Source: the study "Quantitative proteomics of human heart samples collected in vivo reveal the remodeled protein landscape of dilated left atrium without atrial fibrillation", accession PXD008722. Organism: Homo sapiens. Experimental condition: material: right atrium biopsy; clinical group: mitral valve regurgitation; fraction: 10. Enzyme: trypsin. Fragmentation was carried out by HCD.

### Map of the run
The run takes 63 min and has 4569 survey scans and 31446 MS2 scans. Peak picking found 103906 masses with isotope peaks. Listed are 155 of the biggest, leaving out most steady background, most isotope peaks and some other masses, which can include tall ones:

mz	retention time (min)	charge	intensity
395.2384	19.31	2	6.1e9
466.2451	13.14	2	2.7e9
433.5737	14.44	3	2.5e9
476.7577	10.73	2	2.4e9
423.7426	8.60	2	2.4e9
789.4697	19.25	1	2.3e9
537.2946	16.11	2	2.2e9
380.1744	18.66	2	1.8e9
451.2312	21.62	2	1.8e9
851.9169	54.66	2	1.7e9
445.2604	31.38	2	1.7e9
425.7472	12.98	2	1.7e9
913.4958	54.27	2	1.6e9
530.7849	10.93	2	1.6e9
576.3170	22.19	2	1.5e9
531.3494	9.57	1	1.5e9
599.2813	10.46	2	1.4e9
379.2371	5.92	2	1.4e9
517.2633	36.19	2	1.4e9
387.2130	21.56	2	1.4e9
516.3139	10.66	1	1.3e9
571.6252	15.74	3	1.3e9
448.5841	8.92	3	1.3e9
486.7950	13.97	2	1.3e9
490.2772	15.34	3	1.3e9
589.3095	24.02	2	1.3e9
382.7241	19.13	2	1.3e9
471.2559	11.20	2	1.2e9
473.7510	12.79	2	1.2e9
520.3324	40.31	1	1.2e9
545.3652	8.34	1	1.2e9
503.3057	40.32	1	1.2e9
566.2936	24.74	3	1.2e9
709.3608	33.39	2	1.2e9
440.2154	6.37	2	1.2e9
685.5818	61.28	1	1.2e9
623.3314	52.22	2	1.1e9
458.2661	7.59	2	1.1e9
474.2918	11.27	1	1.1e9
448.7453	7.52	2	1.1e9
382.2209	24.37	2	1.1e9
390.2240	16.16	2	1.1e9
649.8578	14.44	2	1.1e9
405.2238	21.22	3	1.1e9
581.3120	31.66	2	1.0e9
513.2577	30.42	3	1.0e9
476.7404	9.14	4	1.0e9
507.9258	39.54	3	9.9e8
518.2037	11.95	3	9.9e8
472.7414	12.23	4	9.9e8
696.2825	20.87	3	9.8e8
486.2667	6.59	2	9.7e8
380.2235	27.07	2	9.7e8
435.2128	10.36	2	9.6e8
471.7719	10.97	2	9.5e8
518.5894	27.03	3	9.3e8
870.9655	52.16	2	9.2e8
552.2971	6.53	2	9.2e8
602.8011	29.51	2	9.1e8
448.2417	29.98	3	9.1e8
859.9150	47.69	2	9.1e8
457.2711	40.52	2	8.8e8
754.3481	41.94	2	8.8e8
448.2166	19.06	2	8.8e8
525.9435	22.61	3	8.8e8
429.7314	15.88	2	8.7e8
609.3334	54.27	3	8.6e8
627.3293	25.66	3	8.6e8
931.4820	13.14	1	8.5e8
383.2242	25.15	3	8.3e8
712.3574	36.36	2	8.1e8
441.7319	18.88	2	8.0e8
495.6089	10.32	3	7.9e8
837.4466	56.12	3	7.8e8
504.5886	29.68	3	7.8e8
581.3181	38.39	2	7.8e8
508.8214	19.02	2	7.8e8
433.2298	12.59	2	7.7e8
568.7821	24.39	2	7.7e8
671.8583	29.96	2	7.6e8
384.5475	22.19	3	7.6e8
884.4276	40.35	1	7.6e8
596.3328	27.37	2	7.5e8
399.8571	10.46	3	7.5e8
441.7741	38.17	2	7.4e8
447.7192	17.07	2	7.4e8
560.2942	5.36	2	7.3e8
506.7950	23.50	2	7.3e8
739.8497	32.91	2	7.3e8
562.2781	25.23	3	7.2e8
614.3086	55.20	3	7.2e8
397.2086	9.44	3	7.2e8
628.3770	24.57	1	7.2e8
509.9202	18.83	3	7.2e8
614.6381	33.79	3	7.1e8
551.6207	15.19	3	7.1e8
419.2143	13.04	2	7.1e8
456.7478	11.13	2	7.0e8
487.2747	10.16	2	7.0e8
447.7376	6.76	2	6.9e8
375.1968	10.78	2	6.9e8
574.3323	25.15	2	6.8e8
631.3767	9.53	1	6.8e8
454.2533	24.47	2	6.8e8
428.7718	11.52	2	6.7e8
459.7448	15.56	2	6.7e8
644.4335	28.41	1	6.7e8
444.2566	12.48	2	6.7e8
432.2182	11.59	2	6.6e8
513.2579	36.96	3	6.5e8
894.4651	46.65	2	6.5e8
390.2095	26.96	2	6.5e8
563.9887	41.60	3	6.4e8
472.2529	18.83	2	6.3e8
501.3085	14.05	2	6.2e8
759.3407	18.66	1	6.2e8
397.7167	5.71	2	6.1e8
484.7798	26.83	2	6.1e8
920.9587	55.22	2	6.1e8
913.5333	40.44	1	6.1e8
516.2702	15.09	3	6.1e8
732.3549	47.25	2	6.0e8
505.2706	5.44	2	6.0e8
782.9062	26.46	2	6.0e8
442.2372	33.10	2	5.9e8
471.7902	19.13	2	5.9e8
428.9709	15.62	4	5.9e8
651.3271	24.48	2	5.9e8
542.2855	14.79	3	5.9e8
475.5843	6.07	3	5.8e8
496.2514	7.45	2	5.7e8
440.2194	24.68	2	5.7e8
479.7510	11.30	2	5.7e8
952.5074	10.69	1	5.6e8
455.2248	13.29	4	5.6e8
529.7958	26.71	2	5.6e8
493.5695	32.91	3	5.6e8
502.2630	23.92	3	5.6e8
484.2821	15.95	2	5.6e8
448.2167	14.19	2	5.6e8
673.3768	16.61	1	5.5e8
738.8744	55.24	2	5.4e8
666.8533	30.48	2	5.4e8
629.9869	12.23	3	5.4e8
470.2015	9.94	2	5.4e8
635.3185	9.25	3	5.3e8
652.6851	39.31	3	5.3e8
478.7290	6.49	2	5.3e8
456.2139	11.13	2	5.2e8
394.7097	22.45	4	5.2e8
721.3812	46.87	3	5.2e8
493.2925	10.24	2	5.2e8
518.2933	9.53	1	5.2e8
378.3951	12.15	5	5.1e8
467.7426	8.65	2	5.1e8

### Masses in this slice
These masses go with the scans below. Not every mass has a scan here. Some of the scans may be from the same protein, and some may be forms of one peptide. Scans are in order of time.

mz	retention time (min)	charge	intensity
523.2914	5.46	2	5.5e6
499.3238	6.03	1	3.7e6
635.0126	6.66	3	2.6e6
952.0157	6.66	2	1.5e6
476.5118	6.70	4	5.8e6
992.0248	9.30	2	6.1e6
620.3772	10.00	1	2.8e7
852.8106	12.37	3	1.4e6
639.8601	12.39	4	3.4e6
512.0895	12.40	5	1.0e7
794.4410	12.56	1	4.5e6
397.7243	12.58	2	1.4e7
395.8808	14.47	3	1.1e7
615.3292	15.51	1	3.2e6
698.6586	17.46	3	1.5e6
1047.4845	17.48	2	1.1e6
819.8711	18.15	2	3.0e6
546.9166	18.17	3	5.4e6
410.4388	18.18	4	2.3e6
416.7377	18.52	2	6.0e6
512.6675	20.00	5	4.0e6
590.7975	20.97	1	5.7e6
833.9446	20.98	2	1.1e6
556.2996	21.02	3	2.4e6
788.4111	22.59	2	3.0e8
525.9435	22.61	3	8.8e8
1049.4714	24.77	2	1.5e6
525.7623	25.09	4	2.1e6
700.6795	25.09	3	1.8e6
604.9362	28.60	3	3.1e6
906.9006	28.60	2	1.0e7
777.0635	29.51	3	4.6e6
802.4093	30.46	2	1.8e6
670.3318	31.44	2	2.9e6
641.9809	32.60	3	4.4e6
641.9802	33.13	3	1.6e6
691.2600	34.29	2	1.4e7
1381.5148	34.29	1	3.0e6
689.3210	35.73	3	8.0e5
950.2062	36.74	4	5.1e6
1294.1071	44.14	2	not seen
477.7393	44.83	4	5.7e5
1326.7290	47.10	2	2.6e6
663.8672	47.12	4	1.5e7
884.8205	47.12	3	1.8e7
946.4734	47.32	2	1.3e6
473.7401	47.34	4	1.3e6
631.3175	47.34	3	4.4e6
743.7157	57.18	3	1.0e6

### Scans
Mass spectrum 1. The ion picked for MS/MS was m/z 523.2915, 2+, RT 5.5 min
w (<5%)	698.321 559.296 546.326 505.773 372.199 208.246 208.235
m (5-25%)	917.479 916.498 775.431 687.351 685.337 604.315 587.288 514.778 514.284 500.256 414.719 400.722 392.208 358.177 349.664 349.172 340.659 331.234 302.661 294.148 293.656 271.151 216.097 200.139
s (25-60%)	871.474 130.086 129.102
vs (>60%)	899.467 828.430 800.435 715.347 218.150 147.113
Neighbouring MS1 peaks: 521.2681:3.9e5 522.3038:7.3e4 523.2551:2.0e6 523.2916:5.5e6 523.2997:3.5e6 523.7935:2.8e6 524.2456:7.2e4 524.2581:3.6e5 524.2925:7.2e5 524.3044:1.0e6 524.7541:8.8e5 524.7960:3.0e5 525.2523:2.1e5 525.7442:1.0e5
Shortlist:
1. GGRTQSQLAK (prob. 0.99)
Source protein: Glutaryl-CoA dehydrogenase, mitochondrial (GCDH, Q92947)
Peak labels:
- b7, 715.347
- b8, 828.430
- b9, 899.467
- y2, 218.150
- y1, 147.113
- a8, 800.435
- y1-H2O, 129.102
- y1-NH3, 130.086
- a9, 871.474
- b7 2+, 358.177
- a7, 687.351
- y3, 331.234
- b6, 587.288
- y2-H2O, 200.139
- b5, 500.256
- precursor-NH3 2+, 514.778
- b7-H2O 2+, 349.172
- b7-NH3 2+, 349.664
- b8 2+, 414.719
- precursor-H2O 2+, 514.284
- y7, 775.431
- int. QS, 216.097
- b3, 271.151
- b6 2+, 294.148
- b4, 372.199
- y5, 546.326
- a6, 559.296
- b7-NH3, 698.321

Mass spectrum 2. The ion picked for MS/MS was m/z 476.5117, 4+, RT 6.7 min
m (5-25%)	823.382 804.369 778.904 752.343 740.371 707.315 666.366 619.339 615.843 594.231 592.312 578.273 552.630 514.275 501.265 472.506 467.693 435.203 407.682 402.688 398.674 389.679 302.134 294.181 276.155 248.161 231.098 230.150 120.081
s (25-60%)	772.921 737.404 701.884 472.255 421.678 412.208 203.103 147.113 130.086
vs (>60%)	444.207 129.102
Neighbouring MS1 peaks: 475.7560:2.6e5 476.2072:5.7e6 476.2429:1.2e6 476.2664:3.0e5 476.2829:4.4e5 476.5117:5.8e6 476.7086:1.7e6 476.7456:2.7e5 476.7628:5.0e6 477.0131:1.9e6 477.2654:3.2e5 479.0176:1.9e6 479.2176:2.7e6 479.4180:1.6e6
Shortlist:
1. KTEAAATTRKPESNAVTK (prob. 0.99)
Source protein: Microtubule-associated protein 4 (MAP4, P27816)
Peak labels:
- y1-H2O, 129.102
- y15 2+, 772.921
- y1, 147.113
- precursor-NH3 4+, 472.255
- y1-NH3, 130.086
- y14 2+, 737.404
- y13 2+, 701.884
- y12 2+, 666.366
- precursor-NH3 4+ M+1, 472.506
- y2, 248.161
- y17 3+, 592.312
- b16 3+, 552.630
- int. TEA, 302.134
- b15 2+, 778.904
- y11 2+, 615.843
- b2, 230.150
- y6, 619.339
- b5, 501.265

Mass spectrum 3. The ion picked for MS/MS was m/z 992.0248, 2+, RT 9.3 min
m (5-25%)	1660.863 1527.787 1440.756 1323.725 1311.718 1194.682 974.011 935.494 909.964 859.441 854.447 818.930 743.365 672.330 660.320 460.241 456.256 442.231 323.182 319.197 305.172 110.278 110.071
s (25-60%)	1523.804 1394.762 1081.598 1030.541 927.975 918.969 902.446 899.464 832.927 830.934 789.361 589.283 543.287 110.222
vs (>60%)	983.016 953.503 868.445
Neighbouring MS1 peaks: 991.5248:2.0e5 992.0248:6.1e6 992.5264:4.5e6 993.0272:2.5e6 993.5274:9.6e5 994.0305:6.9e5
Shortlist:
1. KGHHEAEIKPLAQ[Deamidated]SHATK (prob. 0.50)
2. KGHHEAELKPLAQ[Deamidated]SHATK (prob. 0.50)
Source protein: Myoglobin (MB, P02144)
Peak labels, assuming the first:
- precursor-H2O 2+, 983.016
- y9, 953.503
- b16 2+, 868.445
- y17 2+, 927.975
- b8, 902.446
- b9, 1030.541
- b17 2+, 918.969
- y16 2+, 899.464
- y13, 1394.762
- y10, 1081.598
- b15 2+, 832.927
- y15 2+, 830.934
- y14, 1523.804
- b7, 789.361
- b5, 589.283
- y5, 543.287
- b4, 460.241
- b13, 1440.756
- b3, 323.182
- y11, 1194.682
- y15, 1660.863
- b17-H2O 2+, 909.964
- y12, 1323.725
- b6, 660.320
- y4, 456.256
- y6, 672.330
- b3-H2O, 305.172
- y3, 319.197
- y7, 743.365
- b4-H2O, 442.231
- y9-H2O, 935.494
- b16-H2O 2+, 859.441
- b12, 1311.718
- b14, 1527.787
- Imm-H, 110.071

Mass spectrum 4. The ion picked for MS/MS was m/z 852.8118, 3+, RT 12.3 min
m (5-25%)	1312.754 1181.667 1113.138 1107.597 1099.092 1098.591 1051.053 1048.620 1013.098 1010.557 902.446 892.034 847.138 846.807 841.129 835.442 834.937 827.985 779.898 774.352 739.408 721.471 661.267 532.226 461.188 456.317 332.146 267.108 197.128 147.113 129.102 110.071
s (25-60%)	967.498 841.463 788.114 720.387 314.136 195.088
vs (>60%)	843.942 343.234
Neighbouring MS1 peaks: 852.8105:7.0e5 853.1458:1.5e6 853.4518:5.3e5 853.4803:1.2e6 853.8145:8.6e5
Shortlist:
1. GHHEAEIKPLAQSHATKHKIPVK (prob. 0.99)
Source protein: Myoglobin (MB, P02144)
Peak labels:
- y3, 343.234
- b3-H2O, 314.136
- y21 3+, 788.114
- b2, 195.088
- b20 2+, 1107.597
- b20-NH3 2+, 1099.092
- y19 2+, 1048.620
- y1-H2O, 129.102
- b7, 774.352
- y20 2+, 1113.138
- b4, 461.188
- y1, 147.113
- b20-H2O 2+, 1098.591
- y21 2+, 1181.667
- precursor-NH3 3+, 847.138
- b3, 332.146
- b6, 661.267
- y15 2+, 827.985
- b19 2+, 1051.053
- int. HE, 267.108
- y16 2+, 892.034
- Imm-H, 110.071
- y4, 456.317
- y18 2+, 1013.098
- precursor-H2O 3+, 846.807
- b5, 532.226
- int. PV, 197.128
- b8, 902.446
- y6, 721.471

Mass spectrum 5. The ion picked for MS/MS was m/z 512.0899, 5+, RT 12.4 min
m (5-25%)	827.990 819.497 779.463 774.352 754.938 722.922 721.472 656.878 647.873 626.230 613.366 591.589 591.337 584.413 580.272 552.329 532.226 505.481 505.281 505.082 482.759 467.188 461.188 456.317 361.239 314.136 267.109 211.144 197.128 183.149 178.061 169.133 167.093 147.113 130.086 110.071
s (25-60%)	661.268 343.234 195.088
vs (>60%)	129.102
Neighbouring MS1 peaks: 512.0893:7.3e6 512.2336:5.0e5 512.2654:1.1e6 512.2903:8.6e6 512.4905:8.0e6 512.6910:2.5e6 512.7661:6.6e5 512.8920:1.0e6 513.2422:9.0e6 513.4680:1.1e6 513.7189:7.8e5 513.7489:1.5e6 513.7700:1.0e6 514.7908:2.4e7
Same neutral mass as scan 4, at another charge and at about the same time. The peaks in common include that scan's b5, b6, b7, y1, y3, y4, y6 and y15 2+.
Shortlist:
1. GHHEAEIKPLAQSHATKHKIPVK (prob. 0.99)
Source protein: Myoglobin (MB, P02144)
Peak labels:
- y1-H2O, 129.102
- b2, 195.088
- y3, 343.234
- b6, 661.268
- Imm-H, 110.071
- y1, 147.113
- y15 3+, 552.329
- y1-NH3, 130.086
- b7, 774.352
- int. PL-CO, 183.149
- y13 2+, 722.922
- a2, 167.093
- b3-H2O, 314.136
- y15 2+, 827.990
- int. HEAE, 467.188
- y6 2+, 361.239
- int. PV-CO, 169.133
- int. HE, 267.109
- b5, 532.226
- y4, 456.317
- y14 2+, 779.463
- int. PL, 211.144
- b4, 461.188
- int. PV, 197.128
- y5, 584.413
- y6, 721.472

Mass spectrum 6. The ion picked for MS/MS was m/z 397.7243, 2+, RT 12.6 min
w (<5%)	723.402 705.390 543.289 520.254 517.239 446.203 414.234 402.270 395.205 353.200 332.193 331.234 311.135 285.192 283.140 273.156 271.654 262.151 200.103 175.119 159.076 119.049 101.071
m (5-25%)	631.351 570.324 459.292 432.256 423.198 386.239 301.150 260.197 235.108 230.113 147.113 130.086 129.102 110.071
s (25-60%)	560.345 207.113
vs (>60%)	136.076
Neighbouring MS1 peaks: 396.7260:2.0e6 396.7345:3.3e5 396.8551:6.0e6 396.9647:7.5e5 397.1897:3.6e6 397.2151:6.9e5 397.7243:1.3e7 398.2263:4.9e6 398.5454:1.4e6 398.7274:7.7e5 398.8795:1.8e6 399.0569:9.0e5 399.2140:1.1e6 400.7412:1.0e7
Shortlist:
1. AYTGAAIK (prob. 0.99)
Source protein: Collagen alpha-6(VI) chain (COL6A6, A6NMZ7)
Peak labels:
- Imm-Y, 136.076
- a2, 207.113
- y6, 560.345
- int. TGAA, 301.150
- y1-H2O, 129.102
- y1, 147.113
- y5, 459.292
- int. TGA, 230.113
- b2, 235.108
- y2, 260.197
- y1-NH3, 130.086
- int. GAA, 200.103
- y3, 331.234
- y7-H2O, 705.390
- y7-H2O 2+, 353.200
- b6-H2O, 517.239
- y4, 402.270
- y7, 723.402
- b5-H2O, 446.203
- int. TG, 159.076

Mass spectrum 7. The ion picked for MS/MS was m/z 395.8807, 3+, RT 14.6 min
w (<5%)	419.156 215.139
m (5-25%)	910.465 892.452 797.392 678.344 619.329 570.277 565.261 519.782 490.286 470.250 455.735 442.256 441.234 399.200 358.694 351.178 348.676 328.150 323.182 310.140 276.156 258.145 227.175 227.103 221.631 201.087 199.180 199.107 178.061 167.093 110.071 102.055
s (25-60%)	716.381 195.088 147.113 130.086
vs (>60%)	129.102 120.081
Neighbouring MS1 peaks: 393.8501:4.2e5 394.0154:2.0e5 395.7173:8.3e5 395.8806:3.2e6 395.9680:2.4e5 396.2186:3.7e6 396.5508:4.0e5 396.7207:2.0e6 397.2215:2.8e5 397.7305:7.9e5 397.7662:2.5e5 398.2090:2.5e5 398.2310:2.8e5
Shortlist:
1. FKGHPETLEK (prob. 0.99)
Source protein: Myoglobin (MB, P02144)
Peak labels:
- Imm-F, 120.081
- y1-H2O, 129.102
- y6, 716.381
- y1, 147.113
- int. GH, 195.088
- y1-NH3, 130.086
- y6 2+, 358.694
- Imm-H, 110.071
- a4, 442.256
- y4, 490.286
- int. GH-CO, 167.093
- y5, 619.329
- b4, 470.250
- y9 2+, 519.782
- int. PET, 328.150
- y2-H2O, 258.145
- int. KGH, 323.182
- int. PE, 227.103
- Imm-E, 102.055
- int. PETLE, 570.277
- y2, 276.156
- int. PE-CO, 199.107
- int. PET-H2O, 310.140
- int. PETL, 441.234
- b7 2+, 399.200
- b7, 797.392
- b6 2+, 348.676
- int. TL, 215.139

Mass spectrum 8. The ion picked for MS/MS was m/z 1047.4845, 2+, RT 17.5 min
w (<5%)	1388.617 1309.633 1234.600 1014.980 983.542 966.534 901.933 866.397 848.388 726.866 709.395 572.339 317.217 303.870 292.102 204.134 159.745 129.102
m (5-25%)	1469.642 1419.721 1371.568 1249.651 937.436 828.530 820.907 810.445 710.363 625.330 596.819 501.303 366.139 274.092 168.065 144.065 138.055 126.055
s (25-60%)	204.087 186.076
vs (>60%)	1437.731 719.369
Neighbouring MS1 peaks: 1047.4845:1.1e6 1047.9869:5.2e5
Shortlist:
1. STGPEGVTHAPSLGK plus O-linked sugar of composition HexNAc1Hex1NeuAc1 (+656.228 Da), site not determined (prob. 0.90)
Source protein: Fibulin-2 (FBLN2, P98095)
Peak labels:
- Y0, 1437.731
- Y0 2+, 719.369
- HexNAc, 204.087
- HexNAc-H2O, 186.076
- b10, 937.436
- Y1 2+, 820.907
- HexNAc fragment, 138.055
- y13 2+, 625.330
- NeuAc-H2O, 274.092
- y5, 501.303
- HexNAc fragment, 144.065
- HexHexNAc, 366.139
- y12 2+, 596.819
- HexNAc-2H2O, 168.065
- y8, 810.445
- y13, 1249.651
- b13, 1234.600
- y6, 572.339
- y2, 204.134
- y7, 709.395
- b9, 866.397
- y10, 966.534
- NeuAc, 292.102
- y1-H2O, 129.102
- b9-H2O, 848.388
- y3, 317.217

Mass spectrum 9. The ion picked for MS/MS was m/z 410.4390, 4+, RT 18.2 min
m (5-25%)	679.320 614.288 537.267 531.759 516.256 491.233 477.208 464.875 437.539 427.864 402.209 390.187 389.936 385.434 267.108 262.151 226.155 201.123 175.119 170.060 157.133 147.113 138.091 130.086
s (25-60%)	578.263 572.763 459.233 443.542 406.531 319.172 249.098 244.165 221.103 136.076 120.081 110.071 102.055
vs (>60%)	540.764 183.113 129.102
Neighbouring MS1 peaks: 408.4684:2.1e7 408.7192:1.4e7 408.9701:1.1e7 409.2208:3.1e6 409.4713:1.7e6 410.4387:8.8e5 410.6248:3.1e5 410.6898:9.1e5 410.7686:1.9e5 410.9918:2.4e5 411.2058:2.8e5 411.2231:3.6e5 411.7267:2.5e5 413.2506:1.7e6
Shortlist:
1. EVEHYFRPDM[Oxidation]GSR (prob. 0.99)
Source protein: Collagen alpha-6(VI) chain (COL6A6, A6NMZ7)
Peak labels:
- y9-CH4SO 2+, 540.764
- Imm-H, 110.071
- Imm-F, 120.081
- y8-CH4SO 2+, 459.233
- b9-H2O 2+, 578.263
- y9 2+, 572.763
- y3, 319.172
- Imm-Y, 136.076
- a1, 102.055
- y1, 175.119
- y8 2+, 491.233
- y4-CH4SO, 402.209
- y10 3+, 427.864
- y2, 262.151
- a2, 201.123
- int. FRPD, 516.256
- y6-CH4SO, 614.288
- b4-H2O, 477.208

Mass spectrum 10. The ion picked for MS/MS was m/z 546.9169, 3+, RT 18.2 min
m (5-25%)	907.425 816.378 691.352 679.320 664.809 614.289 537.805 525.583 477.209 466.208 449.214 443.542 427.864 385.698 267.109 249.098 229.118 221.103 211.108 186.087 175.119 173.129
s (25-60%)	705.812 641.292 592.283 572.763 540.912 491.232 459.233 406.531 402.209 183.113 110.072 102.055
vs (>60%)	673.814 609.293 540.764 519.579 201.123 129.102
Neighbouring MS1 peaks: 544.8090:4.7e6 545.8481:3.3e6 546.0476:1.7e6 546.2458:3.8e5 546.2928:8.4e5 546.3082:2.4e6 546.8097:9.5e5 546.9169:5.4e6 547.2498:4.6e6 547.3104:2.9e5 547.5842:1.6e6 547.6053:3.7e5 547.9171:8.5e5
The same neutral mass as scan 9, at another charge and at about the same time. Shared peaks include that scan's y1, y8 2+, y9 2+ and y10 3+.
Shortlist:
1. EVEHYFRPDM[Oxidation]GSR (prob. 0.99)
Source protein: Collagen alpha-6(VI) chain (COL6A6, A6NMZ7)
Peak labels:
- a2, 201.123
- y9-CH4SO 2+, 540.764
- y11-CH4SO 2+, 673.814
- y10-CH4SO 2+, 609.293
- y9 2+, 572.763
- Imm-H, 110.072
- precursor-H2O 3+, 540.912
- y8-CH4SO 2+, 459.233
- y4-CH4SO, 402.209
- y11 2+, 705.812
- y10 2+, 641.292
- y8 2+, 491.232
- a1, 102.055
- y1, 175.119
- y10 3+, 427.864
- b4-H2O, 477.209
- y6-CH4SO, 614.289
- b2, 229.118
- y4, 466.208
- precursor-CH4SO 3+, 525.583
- b2-H2O, 211.108
- y7-H2O, 816.378

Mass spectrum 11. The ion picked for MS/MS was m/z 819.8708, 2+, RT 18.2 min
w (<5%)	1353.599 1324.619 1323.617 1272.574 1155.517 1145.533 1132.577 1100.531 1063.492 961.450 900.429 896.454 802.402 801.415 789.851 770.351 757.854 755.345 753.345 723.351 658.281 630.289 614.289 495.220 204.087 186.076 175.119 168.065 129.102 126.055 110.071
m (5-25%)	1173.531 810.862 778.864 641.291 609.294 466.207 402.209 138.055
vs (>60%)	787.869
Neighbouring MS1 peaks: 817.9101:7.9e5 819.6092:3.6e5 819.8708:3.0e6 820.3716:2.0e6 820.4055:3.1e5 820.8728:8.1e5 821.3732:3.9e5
Same neutral mass as scan 10, at another charge and at about the same time. The peaks in common include scan 10's y1, y4 and y10 2+.
Shortlist:
1. EVEHYFRPDM[Oxidation]GSR (prob. 0.99)
Source protein: Collagen alpha-6(VI) chain (COL6A6, A6NMZ7)
Peak labels:
- precursor-CH4SO 2+, 787.869
- b9, 1173.531
- y4-CH4SO, 402.209
- precursor-H2O 2+, 810.862
- y4, 466.207
- y10-CH4SO 2+, 609.294
- y10 2+, 641.291
- y1, 175.119
- a9, 1145.533
- y12-CH4SO 2+, 723.351
- y6-CH4SO, 614.289
- Imm-H, 110.071
- b7, 961.450
- b9-H2O, 1155.517
- y12 2+, 755.345
- b4, 495.220
- a5, 630.289
- b5, 658.281

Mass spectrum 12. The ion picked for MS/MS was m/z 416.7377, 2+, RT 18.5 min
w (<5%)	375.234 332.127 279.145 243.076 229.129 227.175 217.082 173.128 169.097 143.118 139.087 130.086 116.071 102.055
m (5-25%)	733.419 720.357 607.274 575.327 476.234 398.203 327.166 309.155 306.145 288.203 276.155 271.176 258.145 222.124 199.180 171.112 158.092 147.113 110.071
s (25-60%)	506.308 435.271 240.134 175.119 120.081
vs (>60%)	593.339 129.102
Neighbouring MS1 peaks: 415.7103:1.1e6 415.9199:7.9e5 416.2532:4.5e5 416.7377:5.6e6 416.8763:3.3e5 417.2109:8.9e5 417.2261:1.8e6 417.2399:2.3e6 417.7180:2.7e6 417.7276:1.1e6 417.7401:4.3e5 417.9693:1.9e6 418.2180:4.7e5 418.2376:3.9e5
Shortlist:
1. [Gln->pyro-Glu]-QKSAFIR (prob. 0.99)
Source protein: Isoleucine--tRNA ligase, mitochondrial (IARS2, Q9NSE4)
Peak labels:
- y5, 593.339
- y1, 175.119
- y3, 435.271
- b2, 240.134
- y4, 506.308
- Imm-F, 120.081
- y2, 288.203
- b2-H2O, 222.124
- y5-H2O, 575.327
- b3, 327.166
- b4, 398.203
- b3-H2O, 309.155
- y2-NH3, 271.176
- int. SAF, 306.145
- y1-NH3, 158.092

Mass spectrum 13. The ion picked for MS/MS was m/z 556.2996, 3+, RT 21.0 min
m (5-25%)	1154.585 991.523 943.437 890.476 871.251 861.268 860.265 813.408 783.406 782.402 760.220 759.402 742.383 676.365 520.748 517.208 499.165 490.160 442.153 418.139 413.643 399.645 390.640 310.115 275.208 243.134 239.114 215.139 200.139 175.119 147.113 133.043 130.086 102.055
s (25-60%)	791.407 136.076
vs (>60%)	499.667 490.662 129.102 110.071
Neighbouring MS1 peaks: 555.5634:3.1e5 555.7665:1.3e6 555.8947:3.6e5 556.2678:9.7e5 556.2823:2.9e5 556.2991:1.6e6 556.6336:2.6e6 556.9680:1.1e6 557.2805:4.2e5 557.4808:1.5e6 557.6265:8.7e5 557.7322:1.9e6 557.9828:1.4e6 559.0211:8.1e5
Shortlist:
1. AKELAYTVC[Carbamidomethyl]QEVKK (prob. 0.99)
Source protein: Tryptophan--tRNA ligase, mitochondrial (WARS2, Q9UGM6)
Peak labels:
- y1-H2O, 129.102
- y6, 791.407
- Imm-Y, 136.076
- y8, 991.523
- y7, 890.476
- Imm-C(cam), 133.043
- y1, 147.113
- y2, 275.208
- b2, 200.139
- Imm-E, 102.055
- y1-NH3, 130.086
- y9, 1154.585
- b7-H2O, 759.402
- b6, 676.365

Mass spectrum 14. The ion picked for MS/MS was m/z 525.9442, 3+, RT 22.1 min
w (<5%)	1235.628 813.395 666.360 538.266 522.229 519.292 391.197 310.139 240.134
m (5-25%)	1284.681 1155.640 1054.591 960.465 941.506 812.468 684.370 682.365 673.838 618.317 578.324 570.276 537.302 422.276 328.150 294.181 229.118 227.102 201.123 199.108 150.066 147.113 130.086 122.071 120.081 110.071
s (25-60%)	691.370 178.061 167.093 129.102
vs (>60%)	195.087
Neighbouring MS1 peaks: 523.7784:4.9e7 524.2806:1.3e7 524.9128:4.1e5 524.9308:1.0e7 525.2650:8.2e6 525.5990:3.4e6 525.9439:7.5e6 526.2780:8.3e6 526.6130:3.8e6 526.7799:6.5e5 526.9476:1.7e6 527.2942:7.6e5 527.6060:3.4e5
Shortlist:
1. GHPETLEKFDKFK (prob. 0.99)
Source protein: Myoglobin (MB, P02144)
Peak labels:
- b2, 195.087
- a2, 167.093
- y11 2+, 691.370
- y1-H2O, 129.102
- int. PE, 227.102
- y5, 684.370
- int. PET, 328.150
- int. PE-CO, 199.108
- y9, 1155.640
- y2, 294.181
- y1, 147.113
- y7, 941.506
- y6, 812.468
- y11-H2O 2+, 682.365
- Imm-H, 110.071
- y3, 422.276
- y1-NH3, 130.086
- Imm-F, 120.081
- y9 2+, 578.324
- int. PETLE, 570.276
- y4, 537.302
- y8, 1054.591
- y10, 1284.681
- int. PET-H2O, 310.139
- int. FDKF, 538.266
- y5-H2O, 666.360
- y4-H2O, 519.292
- int. KFD, 391.197
- b5, 522.229

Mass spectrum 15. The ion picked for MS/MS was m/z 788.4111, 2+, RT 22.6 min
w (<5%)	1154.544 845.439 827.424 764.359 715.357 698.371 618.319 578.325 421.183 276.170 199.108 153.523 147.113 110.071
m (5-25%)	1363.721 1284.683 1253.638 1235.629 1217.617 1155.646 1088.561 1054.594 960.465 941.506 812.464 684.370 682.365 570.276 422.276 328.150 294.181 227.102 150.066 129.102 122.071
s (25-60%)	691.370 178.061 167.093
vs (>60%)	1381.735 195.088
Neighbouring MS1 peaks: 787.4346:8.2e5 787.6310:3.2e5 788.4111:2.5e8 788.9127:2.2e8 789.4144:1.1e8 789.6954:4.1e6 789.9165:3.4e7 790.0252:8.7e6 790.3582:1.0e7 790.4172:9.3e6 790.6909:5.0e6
The same neutral mass as scan 14, at another charge. Recurring here: that scan's y5, y6, y7, y8, y9, y9 2+, y10 and y11 2+.
Shortlist:
1. GHPETLEKFDKFK (prob. 0.99)
Source protein: Myoglobin (MB, P02144)
Peak labels:
- b2, 195.088
- y11, 1381.735
- y11 2+, 691.370
- a2, 167.093
- y9, 1155.646
- y2, 294.181
- y6, 812.464
- y11-H2O 2+, 682.365
- y11-H2O, 1363.721
- y7, 941.506
- y1-H2O, 129.102
- y3, 422.276
- int. PE, 227.102
- y8, 1054.594
- y5, 684.370
- int. PET, 328.150
- y10, 1284.683
- int. PETLE, 570.276
- int. PETLEK, 698.371
- int. PE-CO, 199.108
- y1, 147.113
- b12 2+, 715.357
- b10, 1154.544
- b4, 421.183
- b7, 764.359
- Imm-H, 110.071
- y9 2+, 578.325
- y2-H2O, 276.170

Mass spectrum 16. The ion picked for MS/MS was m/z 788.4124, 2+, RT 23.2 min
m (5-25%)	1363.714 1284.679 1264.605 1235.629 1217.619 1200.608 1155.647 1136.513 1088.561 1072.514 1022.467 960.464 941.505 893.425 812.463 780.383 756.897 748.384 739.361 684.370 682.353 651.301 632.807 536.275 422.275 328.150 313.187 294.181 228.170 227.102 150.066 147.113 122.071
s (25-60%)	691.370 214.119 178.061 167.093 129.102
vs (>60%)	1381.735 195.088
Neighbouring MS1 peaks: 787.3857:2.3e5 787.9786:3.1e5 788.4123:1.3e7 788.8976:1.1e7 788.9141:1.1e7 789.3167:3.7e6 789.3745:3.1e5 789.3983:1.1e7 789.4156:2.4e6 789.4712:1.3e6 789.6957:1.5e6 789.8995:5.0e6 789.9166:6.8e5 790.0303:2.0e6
The same neutral mass as scan 14, at another charge. The peaks in common include that scan's y2, y3, y5, y6, y7, y9, y10 and y11 2+.
Shortlist:
1. GHPETLEKFDKFK (prob. 0.99)
Source protein: Myoglobin (MB, P02144)
Peak labels:
- b2, 195.088
- y11, 1381.735
- y11 2+, 691.370
- a2, 167.093
- y1-H2O, 129.102
- y9, 1155.647
- y1, 147.113
- y11-H2O, 1363.714
- y2, 294.181
- y5, 684.370
- y6, 812.463
- y3, 422.275
- y10, 1284.679
- y7, 941.505
- int. PE, 227.102
- int. PET, 328.150
Probably mixed in: VNVKNEEIDEM[Oxidation]IK/2 at m/z 788.90, with b2 214.119, b3 313.187, y4 536.275, y5 651.301, y7 893.425, y8 1022.467, y9 1136.513, y10 1264.605

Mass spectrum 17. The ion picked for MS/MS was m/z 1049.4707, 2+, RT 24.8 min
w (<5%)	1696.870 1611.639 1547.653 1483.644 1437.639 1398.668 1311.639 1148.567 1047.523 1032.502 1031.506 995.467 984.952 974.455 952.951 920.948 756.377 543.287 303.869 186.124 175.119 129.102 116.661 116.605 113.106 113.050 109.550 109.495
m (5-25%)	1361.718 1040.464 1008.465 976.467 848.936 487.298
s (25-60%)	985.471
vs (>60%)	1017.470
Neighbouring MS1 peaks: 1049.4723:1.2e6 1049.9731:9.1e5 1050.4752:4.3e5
Shortlist:
1. EREM[Oxidation]VATQQEM[Oxidation]MDAQLR (prob. 0.45)
2. EREM[Oxidation]VATQQEMM[Oxidation]DAQLR (prob. 0.40)
Source protein: NADH dehydrogenase [ubiquinone] 1 beta subcomplex subunit 7 (NDUFB7, P17568)
Peak labels, assuming the first:
- precursor-CH4SO 2+, 1017.470
- y4, 487.298
- precursor-H2O 2+, 1040.464
- b13-CH4SO, 1547.653
- y1, 175.119
- y16-CH4SO 2+, 952.951
- b13, 1611.639
- y16 2+, 984.952
- y12, 1437.639

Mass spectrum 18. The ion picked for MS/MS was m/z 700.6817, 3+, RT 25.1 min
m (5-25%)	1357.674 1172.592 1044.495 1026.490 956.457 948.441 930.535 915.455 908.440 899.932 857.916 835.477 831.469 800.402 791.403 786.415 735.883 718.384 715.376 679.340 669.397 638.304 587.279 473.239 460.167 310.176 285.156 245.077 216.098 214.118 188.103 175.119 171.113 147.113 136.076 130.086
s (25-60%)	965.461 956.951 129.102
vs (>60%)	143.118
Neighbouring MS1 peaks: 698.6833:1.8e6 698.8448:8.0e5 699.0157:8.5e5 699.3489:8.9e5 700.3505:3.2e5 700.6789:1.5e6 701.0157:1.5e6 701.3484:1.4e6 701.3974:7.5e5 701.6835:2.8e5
Shortlist:
1. GLNTDELGQKEEAKNYYK (prob. 0.99)
Source protein: Spartin (SPART, Q8N0X7)
Peak labels:
- a2, 143.118
- y16 2+, 965.461
- y1-H2O, 129.102
- y16-NH3 2+, 956.951
- b2, 171.113
- y15 2+, 908.440
- y14 2+, 857.916
- y11 2+, 679.340
- y12 2+, 735.883
- y13 2+, 800.402
- y8, 1044.495
- y2, 310.176
- y1, 147.113
- int. NT, 216.098
- y16-H2O 2+, 956.457
- y9, 1172.592
- y7, 915.455
- y11, 1357.674
- y4, 587.279
- y6, 786.415
- Imm-Y, 136.076
- y3, 473.239
- y1-NH3, 130.086
- b3, 285.156
- int. NTDE, 460.167
- y5, 715.376
- y15-NH3 2+, 899.932
- int. NT-CO, 188.103
- y8-H2O, 1026.490
- int. DE, 245.077
- y13-H2O 2+, 791.403

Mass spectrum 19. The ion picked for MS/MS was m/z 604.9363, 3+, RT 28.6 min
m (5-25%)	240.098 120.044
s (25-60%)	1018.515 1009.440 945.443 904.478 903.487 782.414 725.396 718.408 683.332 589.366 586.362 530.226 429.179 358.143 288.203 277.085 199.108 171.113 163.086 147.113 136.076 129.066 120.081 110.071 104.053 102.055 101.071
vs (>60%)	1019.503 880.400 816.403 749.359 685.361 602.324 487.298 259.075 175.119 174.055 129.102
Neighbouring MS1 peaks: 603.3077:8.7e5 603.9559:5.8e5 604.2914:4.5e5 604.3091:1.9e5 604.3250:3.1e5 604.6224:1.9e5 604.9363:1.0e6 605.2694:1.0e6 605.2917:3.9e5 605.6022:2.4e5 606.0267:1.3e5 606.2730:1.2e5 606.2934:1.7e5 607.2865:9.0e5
Shortlist:
1. EM[Oxidation]VATQQEMM[Oxidation]DAQLR (prob. 0.98)
Source protein: NADH dehydrogenase [ubiquinone] 1 beta subcomplex subunit 7 (NDUFB7, P17568)
Peak labels:
- y5, 602.324
- y6, 749.359
- y7-CH4SO, 816.403
- y1, 175.119
- b2-H2O, 259.075
- y6-CH4SO, 685.361
- y4, 487.298
- y7, 880.400
- b3-H2O, 358.143
- Imm-Q, 101.071
- y2, 288.203
- y8-CH4SO, 945.443
- int. VA, 171.113
- a1, 102.055
- b5-H2O, 530.226
- Imm-M, 104.053
- b2, 277.085
- y8, 1009.440
- b4-H2O, 429.179

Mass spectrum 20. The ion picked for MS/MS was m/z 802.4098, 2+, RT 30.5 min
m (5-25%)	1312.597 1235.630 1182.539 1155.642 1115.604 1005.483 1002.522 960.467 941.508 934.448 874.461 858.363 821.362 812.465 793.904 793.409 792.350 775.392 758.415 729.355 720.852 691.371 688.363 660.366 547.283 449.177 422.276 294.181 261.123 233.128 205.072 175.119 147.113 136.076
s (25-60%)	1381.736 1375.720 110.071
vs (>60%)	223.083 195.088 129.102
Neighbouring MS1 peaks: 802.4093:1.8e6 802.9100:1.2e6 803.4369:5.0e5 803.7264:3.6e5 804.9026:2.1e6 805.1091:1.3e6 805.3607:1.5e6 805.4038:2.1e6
Against scan 14, the neutral mass is about 27.99 Da heavier. The peaks in common include scan 14's y1, y2, y3, y6, y7, y9 and y11 2+. Moved by the same mass: scan 14's b2 to 223.083.
Shortlist:
1. [Formyl]-GHPETLEKFDKFK (prob. 0.80)
Source protein: Myoglobin (MB, P02144), if the peptide is right
Peak labels:
- b2, 223.083
- y1-H2O, 129.102
- a2, 195.088
- y11, 1381.736
- Imm-H, 110.071
- y2, 294.181
- y11 2+, 691.371
- precursor-H2O 2+ M+1, 793.904
- precursor-H2O 2+, 793.409
- y1, 147.113
- b4, 449.177
- y3, 422.276
- y9, 1155.642
- b12 2+, 729.355
- b10, 1182.539
- y6, 812.465
- b7, 792.350
- b2-H2O, 205.072
- y7, 941.508

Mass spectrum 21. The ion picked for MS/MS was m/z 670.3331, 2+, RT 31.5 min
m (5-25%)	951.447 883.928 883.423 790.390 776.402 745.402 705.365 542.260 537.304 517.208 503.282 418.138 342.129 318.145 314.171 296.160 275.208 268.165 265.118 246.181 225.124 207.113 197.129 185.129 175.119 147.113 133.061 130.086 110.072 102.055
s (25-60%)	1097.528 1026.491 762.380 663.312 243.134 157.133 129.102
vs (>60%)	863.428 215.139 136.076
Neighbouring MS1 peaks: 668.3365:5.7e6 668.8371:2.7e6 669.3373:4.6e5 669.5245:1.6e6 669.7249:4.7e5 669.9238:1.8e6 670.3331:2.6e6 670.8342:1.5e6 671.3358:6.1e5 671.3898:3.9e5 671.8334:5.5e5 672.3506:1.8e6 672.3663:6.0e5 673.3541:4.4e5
Shortlist:
1. ELAYTVC[Carbamidomethyl]QEVK (prob. 0.99)
Source protein: Tryptophan--tRNA ligase, mitochondrial (WARS2, Q9UGM6)
Peak labels:
- y7, 863.428
- a2, 215.139
- Imm-Y, 136.076
- y9, 1097.528
- y8, 1026.491
- y5, 663.312
- y6, 762.380
- b2, 243.134
- y1-H2O, 129.102
- int. LA-CO, 157.133
- b3, 314.171
- y1, 147.113
- int. C[Carbamidomethyl]QE, 418.138
- b3-H2O, 296.160
- int. VC[Carbamidomethyl]QE, 517.208
- b2-H2O, 225.124
- y1-NH3, 130.086
- int. LA, 185.129
- y2, 246.181
- a1, 102.055
- y4, 503.282
- int. YT, 265.118

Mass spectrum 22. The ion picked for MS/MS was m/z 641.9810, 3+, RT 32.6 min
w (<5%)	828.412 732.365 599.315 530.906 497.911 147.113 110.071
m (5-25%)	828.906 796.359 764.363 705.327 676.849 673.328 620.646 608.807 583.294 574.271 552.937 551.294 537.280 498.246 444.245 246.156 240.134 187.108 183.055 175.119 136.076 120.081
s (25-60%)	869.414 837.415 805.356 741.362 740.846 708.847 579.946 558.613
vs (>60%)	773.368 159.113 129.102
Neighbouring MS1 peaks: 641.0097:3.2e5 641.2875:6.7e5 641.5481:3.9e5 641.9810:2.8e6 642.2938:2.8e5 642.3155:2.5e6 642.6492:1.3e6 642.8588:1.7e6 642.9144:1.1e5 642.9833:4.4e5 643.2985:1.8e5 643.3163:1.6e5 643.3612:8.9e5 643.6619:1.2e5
Shortlist:
1. SVKEAEDNIREM[Oxidation]LM[Oxidation]AR (prob. 0.90)
Source protein: Prefoldin subunit 1 (PFDN1, O60925)
Peak labels:
- a2, 159.113
- y14-CH4SO 2+, 837.415
- y12-CH4SO 2+, 708.847
- y14 3+, 579.946
- y12 2+, 740.846
- y14 2+, 869.414
- precursor-CH4SO 3+, 620.646
- y11-CH4SO 2+, 673.328
- y9-CH4SO 2+, 551.294
- y2, 246.156
- b4, 444.245
- b2, 187.108
- y9 2+, 583.294
- y1, 175.119
- y13-H2O 2+, 796.359
- y11 2+, 705.327

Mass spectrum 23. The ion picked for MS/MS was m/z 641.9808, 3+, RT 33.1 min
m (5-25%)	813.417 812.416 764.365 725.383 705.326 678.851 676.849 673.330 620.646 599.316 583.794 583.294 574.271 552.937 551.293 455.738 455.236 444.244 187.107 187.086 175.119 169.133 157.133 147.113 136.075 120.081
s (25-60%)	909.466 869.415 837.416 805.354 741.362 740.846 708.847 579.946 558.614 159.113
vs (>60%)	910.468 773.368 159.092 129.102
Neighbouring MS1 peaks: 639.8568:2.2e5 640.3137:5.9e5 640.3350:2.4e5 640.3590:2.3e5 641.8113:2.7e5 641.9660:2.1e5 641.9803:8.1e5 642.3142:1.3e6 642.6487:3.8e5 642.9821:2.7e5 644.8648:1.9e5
The same precursor as scan 22. Recurring here: that scan's b2, b4, y1, y9 2+, y11 2+, y12 2+, y14 2+ and y14 3+.
Shortlist:
1. SVKEAEDNIREM[Oxidation]LM[Oxidation]AR (prob. 0.90)
Source protein: Prefoldin subunit 1 (PFDN1, O60925)
Peak labels:
- a2, 159.113
- y14-CH4SO 2+, 837.416
- y12-CH4SO 2+, 708.847
- y14 3+, 579.946
- y14 2+, 869.415
- y12 2+, 740.846
- precursor-CH4SO 3+, 620.646
- b4, 444.244
- y1, 175.119
- y11-CH4SO 2+, 673.330
- y11 2+, 705.326
- b2, 187.107
- y9-CH4SO 2+, 551.293
- y9 2+ M+1, 583.794
- y9 2+, 583.294

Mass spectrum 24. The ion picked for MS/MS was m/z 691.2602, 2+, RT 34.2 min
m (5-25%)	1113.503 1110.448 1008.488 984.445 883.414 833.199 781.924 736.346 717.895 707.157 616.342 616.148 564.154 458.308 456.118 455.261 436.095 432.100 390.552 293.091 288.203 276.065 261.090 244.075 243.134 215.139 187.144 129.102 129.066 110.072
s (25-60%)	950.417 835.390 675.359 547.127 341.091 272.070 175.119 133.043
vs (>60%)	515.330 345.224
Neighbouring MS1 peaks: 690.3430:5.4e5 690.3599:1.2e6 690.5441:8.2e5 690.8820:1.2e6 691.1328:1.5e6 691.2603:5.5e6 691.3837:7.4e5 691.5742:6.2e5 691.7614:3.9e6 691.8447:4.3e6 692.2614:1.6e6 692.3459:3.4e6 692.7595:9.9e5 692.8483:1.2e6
Shortlist:
1. [Gln->pyro-Glu]-QC[Carbamidomethyl]C[Carbamidomethyl]DC[Carbamidomethyl]C[Carbamidomethyl]GLGLR (prob. 0.99)
Source protein: Fibulin-2 (FBLN2, P98095)
Peak labels:
- y3, 345.224
- y5, 515.330
- y7, 835.390
- y6, 675.359
- y8, 950.417
- y1, 175.119
- Imm-C(cam), 133.043
- b4, 547.127
- b2, 272.070
- int. C[Carbamidomethyl]D, 276.065
- y9, 1110.448
- b3, 432.100
- a2, 244.075
- y4, 458.308
- y2, 288.203
- int. C[Carbamidomethyl]C[Carbamidomethyl]D, 436.095
- b5, 707.157

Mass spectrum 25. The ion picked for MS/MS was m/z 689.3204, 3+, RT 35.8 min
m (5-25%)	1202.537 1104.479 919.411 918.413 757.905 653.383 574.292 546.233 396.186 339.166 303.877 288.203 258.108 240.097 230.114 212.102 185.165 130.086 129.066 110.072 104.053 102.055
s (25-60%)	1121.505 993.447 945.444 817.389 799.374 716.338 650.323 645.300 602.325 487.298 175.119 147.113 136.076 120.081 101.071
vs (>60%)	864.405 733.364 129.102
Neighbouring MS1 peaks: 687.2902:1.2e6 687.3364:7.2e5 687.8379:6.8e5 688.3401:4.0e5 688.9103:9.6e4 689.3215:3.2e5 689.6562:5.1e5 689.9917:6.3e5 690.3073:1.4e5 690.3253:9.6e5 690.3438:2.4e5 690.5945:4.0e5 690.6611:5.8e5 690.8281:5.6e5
Relative to scan 19, this peptide measures about 253.15 Da heavier. The peaks in common include scan 19's y1, y2, y4 and y5.
Shortlist:
1. EREMVATQQEMMDAQLR (prob. 0.99)
Source protein: NADH dehydrogenase [ubiquinone] 1 beta subcomplex subunit 7 (NDUFB7, P17568)
Peak labels:
- y7, 864.405
- y6, 733.364
- y8, 993.447
- y5, 602.325
- b6, 716.338
- y4, 487.298
- b5, 645.300
- y1, 175.119
- b8, 945.444
- y9, 1121.505
- Imm-Q, 101.071
- b7, 817.389
- b7-H2O, 799.374
- a1, 102.055
- Imm-M, 104.053
- b10, 1202.537
- y9-NH3, 1104.479
- y2, 288.203
- int. QE-H2O, 240.097
- int. QE, 258.108
- int. TQ-H2O, 212.102
- int. TQ, 230.114
- b4, 546.233

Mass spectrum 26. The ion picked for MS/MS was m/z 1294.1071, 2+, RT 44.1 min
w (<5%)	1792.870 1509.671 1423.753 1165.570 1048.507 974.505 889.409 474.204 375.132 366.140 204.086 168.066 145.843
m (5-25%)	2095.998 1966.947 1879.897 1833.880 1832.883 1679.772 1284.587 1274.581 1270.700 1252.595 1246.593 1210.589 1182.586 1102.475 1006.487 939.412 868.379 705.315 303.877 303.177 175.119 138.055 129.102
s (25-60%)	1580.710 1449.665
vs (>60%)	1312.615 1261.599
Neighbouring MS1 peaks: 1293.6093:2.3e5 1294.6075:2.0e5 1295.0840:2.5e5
Shortlist:
1. SAM[Oxidation]SVQSSLVMHPIYAYGSEEQR isolated at M+1 (prob. 0.99)
Source protein: Glutaryl-CoA dehydrogenase, mitochondrial (GCDH, Q92947)
Peak labels:
- y11, 1312.615
- precursor-CH4SO 2+, 1261.599
- y12, 1449.665
- y13, 1580.710
- b12, 1274.581
- y9, 1102.475
- b12-CH4SO, 1210.589
- precursor-H2O 2+, 1284.587
- y6, 705.315
- y14, 1679.772
- y7, 868.379
- y1, 175.119
- y8, 939.412
- y2, 303.177
- y16, 1879.897
- a12, 1246.593
- b10, 1006.487
- y17, 1966.947
- b9-H2O, 889.409
- b5-H2O, 474.204
- y15, 1792.870
- b4-H2O, 375.132

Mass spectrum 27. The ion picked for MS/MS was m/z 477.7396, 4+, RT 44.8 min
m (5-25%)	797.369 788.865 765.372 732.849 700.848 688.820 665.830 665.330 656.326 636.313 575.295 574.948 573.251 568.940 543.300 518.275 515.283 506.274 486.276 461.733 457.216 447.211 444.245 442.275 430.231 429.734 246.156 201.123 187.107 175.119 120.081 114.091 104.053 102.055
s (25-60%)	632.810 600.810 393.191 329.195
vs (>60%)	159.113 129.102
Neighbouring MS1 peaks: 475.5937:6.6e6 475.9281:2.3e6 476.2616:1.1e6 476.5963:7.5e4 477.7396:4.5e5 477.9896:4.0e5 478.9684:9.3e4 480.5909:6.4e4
Against scan 23, this peptide measures about 15.99 Da lighter. Recurring here: scan 23's b2, b4 and y1. Shifted by that mass, divided by the ion's charge: scan 23's y9 2+ to 575.295, y12 2+ to 732.849.
Shortlist:
1. SVKEAEDNIREMLM[Oxidation]AR (prob. 0.99)
Source protein: Prefoldin subunit 1 (PFDN1, O60925)
Peak labels:
- a2, 159.113
- y10-CH4SO 2+, 600.810
- y10 2+, 632.810
- y3, 393.191
- y3-CH4SO, 329.195
- y9-CH4SO 2+, 543.300
- Imm-E, 102.055
- y8-CH4SO 2+, 486.276
- y9 2+, 575.295
- y1, 175.119
- y8 2+, 518.275
- y2, 246.156
- b2, 187.107
- y13 2+, 797.369
- y4, 506.274
- y7 2+, 461.733
- b5, 515.283
- y12-CH4SO 2+, 700.848
- y12 2+, 732.849
- y13-CH4SO 2+, 765.372
- b11 2+, 636.313
- Imm-M, 104.053
- b4, 444.245
- y11-NH3 2+, 688.820
- y4-CH4SO, 442.275
- y7-CH4SO 2+, 429.734

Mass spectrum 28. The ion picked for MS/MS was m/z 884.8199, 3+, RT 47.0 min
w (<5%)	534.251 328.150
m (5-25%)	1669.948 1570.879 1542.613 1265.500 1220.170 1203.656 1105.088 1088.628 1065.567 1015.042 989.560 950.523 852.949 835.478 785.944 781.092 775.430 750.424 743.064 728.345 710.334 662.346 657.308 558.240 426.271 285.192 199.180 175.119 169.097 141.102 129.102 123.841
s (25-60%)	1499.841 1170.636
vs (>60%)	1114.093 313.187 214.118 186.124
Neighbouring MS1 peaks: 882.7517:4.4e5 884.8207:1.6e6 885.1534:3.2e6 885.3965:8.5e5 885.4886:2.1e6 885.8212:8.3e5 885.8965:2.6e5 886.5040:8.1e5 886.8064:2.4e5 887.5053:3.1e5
Shortlist:
1. NVVLPTETEVAPAKDVTLLKETER (prob. 0.99)
Source protein: Microtubule-associated protein 4 (MAP4, P27816)
Peak labels:
- y20 2+, 1114.093
- b3, 313.187
- b2, 214.118
- a2, 186.124
- y13, 1499.841
- y21 2+, 1170.636
- y14, 1570.879
- y22 2+, 1220.170
- y13 2+, 750.424
- int. PTETE, 558.240
- int. PTETEV, 657.308
- y17 2+, 950.523
- y19 2+, 1065.567
- y14 2+, 785.944
- y10, 1203.656
- int. AP, 169.097
- b4, 426.271
- y1, 175.119
- y9, 1088.628
- y18 2+, 1015.042
- y20-H2O 2+, 1105.088
- a3, 285.192
- y15 2+, 835.478
- y8, 989.560
- int. AP-CO, 141.102
- y15, 1669.948
- y5, 662.346
- y6, 775.430
- int. PTE, 328.150
- y4, 534.251

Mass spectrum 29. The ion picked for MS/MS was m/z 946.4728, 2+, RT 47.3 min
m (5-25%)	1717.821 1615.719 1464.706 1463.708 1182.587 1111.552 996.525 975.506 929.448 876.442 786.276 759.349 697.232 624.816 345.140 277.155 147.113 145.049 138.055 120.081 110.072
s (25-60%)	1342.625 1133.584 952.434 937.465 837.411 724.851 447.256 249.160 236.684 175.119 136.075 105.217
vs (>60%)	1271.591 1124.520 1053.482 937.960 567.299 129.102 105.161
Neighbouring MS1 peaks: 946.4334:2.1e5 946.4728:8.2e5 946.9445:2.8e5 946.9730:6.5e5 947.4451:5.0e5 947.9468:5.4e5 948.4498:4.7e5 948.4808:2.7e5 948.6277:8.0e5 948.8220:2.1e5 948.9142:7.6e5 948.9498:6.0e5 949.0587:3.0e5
Relative to scan 27, this peptide measures about 16.00 Da lighter. Shared peaks include that scan's y1. Shifted by that mass, divided by the ion's charge: scan 27's y9 2+ to 567.299, y10 2+ to 624.816, y12 2+ to 724.851.
Shortlist:
1. SVKEAEDNIREMLMAR (prob. 0.90)
Source protein: Prefoldin subunit 1 (PFDN1, O60925)
Peak labels:
- precursor-NH3 2+, 937.960
- y9 2+, 567.299
- y1, 175.119
- y12 2+, 724.851
- precursor-H2O 2+, 937.465
- y9, 1133.584
- b7, 759.349
- b15, 1717.821
- y10 2+, 624.816
Probably mixed in: LYGSEAFATDFQDSAAAK/2 at m/z 946.44, with y1 147.113, b2 277.155, y5 447.256, y8 837.411, y9 952.434, y10 1053.482, y11 1124.520, y12 1271.591, y13 1342.625, y16 1615.719

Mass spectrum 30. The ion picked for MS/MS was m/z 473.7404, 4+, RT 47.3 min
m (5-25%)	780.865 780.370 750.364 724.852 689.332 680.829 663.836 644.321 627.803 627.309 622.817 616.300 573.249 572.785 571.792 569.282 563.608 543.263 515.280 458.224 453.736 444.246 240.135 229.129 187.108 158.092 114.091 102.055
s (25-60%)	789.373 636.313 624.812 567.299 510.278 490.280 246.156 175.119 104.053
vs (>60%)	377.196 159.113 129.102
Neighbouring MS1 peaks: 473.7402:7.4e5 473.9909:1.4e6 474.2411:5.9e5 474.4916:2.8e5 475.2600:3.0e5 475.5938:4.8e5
Same neutral mass as scan 29, in a different charge state and at about the same time. Shared peaks include that scan's y1, y9 2+, y10 2+ and y12 2+.
Shortlist:
1. SVKEAEDNIREMLMAR (prob. 0.99)
Source protein: Prefoldin subunit 1 (PFDN1, O60925)
Peak labels:
- a2, 159.113
- y3, 377.196
- y10 2+, 624.812
- y9 2+, 567.299
- y2, 246.156
- y1, 175.119
- y8 2+, 510.278
- y13 2+, 789.373
- b11 2+, 636.313
- Imm-M, 104.053
- y4, 490.280
- y7 2+, 453.736
- y12 2+, 724.852
- Imm-E, 102.055
- y13-NH3 2+, 780.865
- b2, 187.108
- b5, 515.280
- y13-H2O 2+, 780.370
- b4, 444.246
- y14 3+, 569.282
- y1-NH3, 158.092
- int. KEAE, 458.224
- y2-NH3, 229.129
- y6, 750.364
- y11 2+, 689.332
- b11-NH3 2+, 627.803
- y10-NH3 2+, 616.300
- b10 2+, 571.792
- b6, 644.321

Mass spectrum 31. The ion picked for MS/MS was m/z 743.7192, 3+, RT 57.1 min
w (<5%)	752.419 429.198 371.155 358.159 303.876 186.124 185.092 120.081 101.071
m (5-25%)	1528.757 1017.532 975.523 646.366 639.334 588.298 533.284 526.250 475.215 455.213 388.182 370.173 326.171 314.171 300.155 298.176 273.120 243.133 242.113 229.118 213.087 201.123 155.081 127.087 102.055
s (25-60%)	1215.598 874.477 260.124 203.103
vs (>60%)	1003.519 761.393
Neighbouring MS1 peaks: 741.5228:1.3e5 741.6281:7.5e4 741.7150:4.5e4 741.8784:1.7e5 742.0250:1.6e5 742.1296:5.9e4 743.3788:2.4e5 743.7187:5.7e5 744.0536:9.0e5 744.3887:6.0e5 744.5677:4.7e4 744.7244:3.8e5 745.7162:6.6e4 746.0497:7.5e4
Shortlist:
1. RFQTIDIEPDIEALLSQGPS (prob. 0.99)
Source protein: Glutathione peroxidase 1 (GPX1, P07203)
Peak labels:
- b8, 1003.519
- b6, 761.393
- y2, 203.103
- y3, 260.124
- b7, 874.477
- b10, 1215.598
- int. PD, 213.087
- int. DIEP, 455.213
- a8, 975.523
- int. PDIEA, 526.250
- int. GP, 155.081
- int. PDIEAL, 639.334
- int. PDI, 326.171
- b5, 646.366
- Imm-E, 102.055
- y5, 475.215
- int. GP-CO, 127.087
- int. LS, 201.123
- y4, 388.182
- y3-H2O, 242.113
- int. IE, 243.133
- y4-H2O, 370.173
- y6, 588.298
- int. IEA, 314.171
- b13, 1528.757
- b4, 533.284
- int. ID, 229.118
- int. SQG, 273.120
- Imm-Q, 101.071
- Imm-F, 120.081
- int. DIE, 358.159
- y2-H2O, 185.092
- y4-NH3, 371.155
- int. DIEA, 429.198

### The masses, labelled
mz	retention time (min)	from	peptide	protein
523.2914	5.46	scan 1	GGRTQSQLAK	GCDH
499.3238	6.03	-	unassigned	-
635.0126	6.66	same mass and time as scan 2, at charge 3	KTEAAATTRKPESNAVTK	MAP4
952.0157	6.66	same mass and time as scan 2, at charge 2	KTEAAATTRKPESNAVTK	MAP4
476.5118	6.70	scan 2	KTEAAATTRKPESNAVTK	MAP4
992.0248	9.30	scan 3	KGHHEAEIKPLAQ[Deamidated]SHATK (I or L uncertain)	MB
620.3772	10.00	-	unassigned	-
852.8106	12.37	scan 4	GHHEAEIKPLAQSHATKHKIPVK	MB
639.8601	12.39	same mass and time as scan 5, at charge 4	GHHEAEIKPLAQSHATKHKIPVK	MB
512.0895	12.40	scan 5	GHHEAEIKPLAQSHATKHKIPVK	MB
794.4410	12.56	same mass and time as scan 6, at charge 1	AYTGAAIK	COL6A6
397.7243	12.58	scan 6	AYTGAAIK	COL6A6
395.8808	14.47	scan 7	FKGHPETLEK	MB
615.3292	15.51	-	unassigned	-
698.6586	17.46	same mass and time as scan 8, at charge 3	STGPEGVTHAPSLGK plus O-linked sugar of composition HexNAc1Hex1NeuAc1 (+656.228 Da), site not determined	FBLN2
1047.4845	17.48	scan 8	STGPEGVTHAPSLGK, carrying O-linked sugar of composition HexNAc1Hex1NeuAc1 (+656.228 Da) at an undetermined site	FBLN2
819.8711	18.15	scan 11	EVEHYFRPDM[Oxidation]GSR	COL6A6
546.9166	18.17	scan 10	EVEHYFRPDM[Oxidation]GSR	COL6A6
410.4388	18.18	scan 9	EVEHYFRPDM[Oxidation]GSR	COL6A6
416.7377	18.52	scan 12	[Gln->pyro-Glu]-QKSAFIR	IARS2
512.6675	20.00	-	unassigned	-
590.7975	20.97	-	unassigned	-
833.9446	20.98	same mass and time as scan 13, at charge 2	AKELAYTVC[Carbamidomethyl]QEVKK	WARS2
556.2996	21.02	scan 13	AKELAYTVC[Carbamidomethyl]QEVKK	WARS2
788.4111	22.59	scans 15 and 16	GHPETLEKFDKFK	MB
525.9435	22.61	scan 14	GHPETLEKFDKFK	MB
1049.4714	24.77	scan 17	EREM[Oxidation]VATQQEM[Oxidation]MDAQLR (site uncertain)	NDUFB7
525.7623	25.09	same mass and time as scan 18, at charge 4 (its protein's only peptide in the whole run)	GLNTDELGQKEEAKNYYK	SPART (rests on one peptide)
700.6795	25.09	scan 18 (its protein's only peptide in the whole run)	GLNTDELGQKEEAKNYYK	SPART (rests on one peptide)
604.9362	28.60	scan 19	EM[Oxidation]VATQQEMM[Oxidation]DAQLR	NDUFB7
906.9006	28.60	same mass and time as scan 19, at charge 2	EM[Oxidation]VATQQEMM[Oxidation]DAQLR	NDUFB7
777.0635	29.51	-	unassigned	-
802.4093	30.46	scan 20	[Formyl]-GHPETLEKFDKFK (uncertain)	MB, if the peptide is right
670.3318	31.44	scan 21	ELAYTVC[Carbamidomethyl]QEVK	WARS2
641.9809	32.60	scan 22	SVKEAEDNIREM[Oxidation]LM[Oxidation]AR	PFDN1
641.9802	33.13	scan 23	SVKEAEDNIREM[Oxidation]LM[Oxidation]AR	PFDN1
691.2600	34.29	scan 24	[Gln->pyro-Glu]-QC[Carbamidomethyl]C[Carbamidomethyl]DC[Carbamidomethyl]C[Carbamidomethyl]GLGLR	FBLN2
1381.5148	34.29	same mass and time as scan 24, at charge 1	[Gln->pyro-Glu]-QC[Carbamidomethyl]C[Carbamidomethyl]DC[Carbamidomethyl]C[Carbamidomethyl]GLGLR	FBLN2
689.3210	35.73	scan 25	EREMVATQQEMMDAQLR	NDUFB7
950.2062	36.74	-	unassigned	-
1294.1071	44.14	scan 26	SAM[Oxidation]SVQSSLVMHPIYAYGSEEQR isolated at M+1	GCDH
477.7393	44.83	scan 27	SVKEAEDNIREMLM[Oxidation]AR	PFDN1
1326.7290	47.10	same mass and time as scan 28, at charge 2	NVVLPTETEVAPAKDVTLLKETER	MAP4
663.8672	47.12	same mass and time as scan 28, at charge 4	NVVLPTETEVAPAKDVTLLKETER	MAP4
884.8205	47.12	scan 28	NVVLPTETEVAPAKDVTLLKETER	MAP4
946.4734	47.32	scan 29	SVKEAEDNIREMLMAR	PFDN1
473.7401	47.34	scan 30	SVKEAEDNIREMLMAR	PFDN1
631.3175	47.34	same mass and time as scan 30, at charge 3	SVKEAEDNIREMLMAR	PFDN1
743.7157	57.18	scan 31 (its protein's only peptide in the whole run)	RFQTIDIEPDIEALLSQGPS	GPX1 (rests on one peptide)

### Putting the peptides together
- Scans 1 and 26: 2 peptides of Glutaryl-CoA dehydrogenase, mitochondrial (GCDH, Q92947). These scans cover residues 33-42 and 139-161 of its 438 residues.
- Scans 2 and 28: 2 peptides of Microtubule-associated protein 4 (MAP4, P27816). These scans cover residues 333-356 and 959-976 of its 1152 residues.
- Scans 3, 4, 5, 7, 14, 15 and 16: 4 peptides of Myoglobin (MB, P02144). These scans cover residues 34-48 and 80-103 of its 154 residues. Scan 20 may belong here too.
- Scans 6, 9, 10 and 11: 2 peptides of Collagen alpha-6(VI) chain (COL6A6, A6NMZ7). These scans cover residues 306-313 and 1085-1097 of its 2263 residues.
- Scans 8 and 24: 2 peptides of Fibulin-2 (FBLN2, P98095). These scans cover residues 350-364 and 517-527 of its 1184 residues.
- Scans 13 and 21: 2 peptides of Tryptophan--tRNA ligase, mitochondrial (WARS2, Q9UGM6). These scans cover residues 342-355 of its 360 residues.
- Scans 17, 19 and 25: 2 peptides of NADH dehydrogenase [ubiquinone] 1 beta subcomplex subunit 7 (NDUFB7, P17568). These scans cover residues 36-52 of its 137 residues.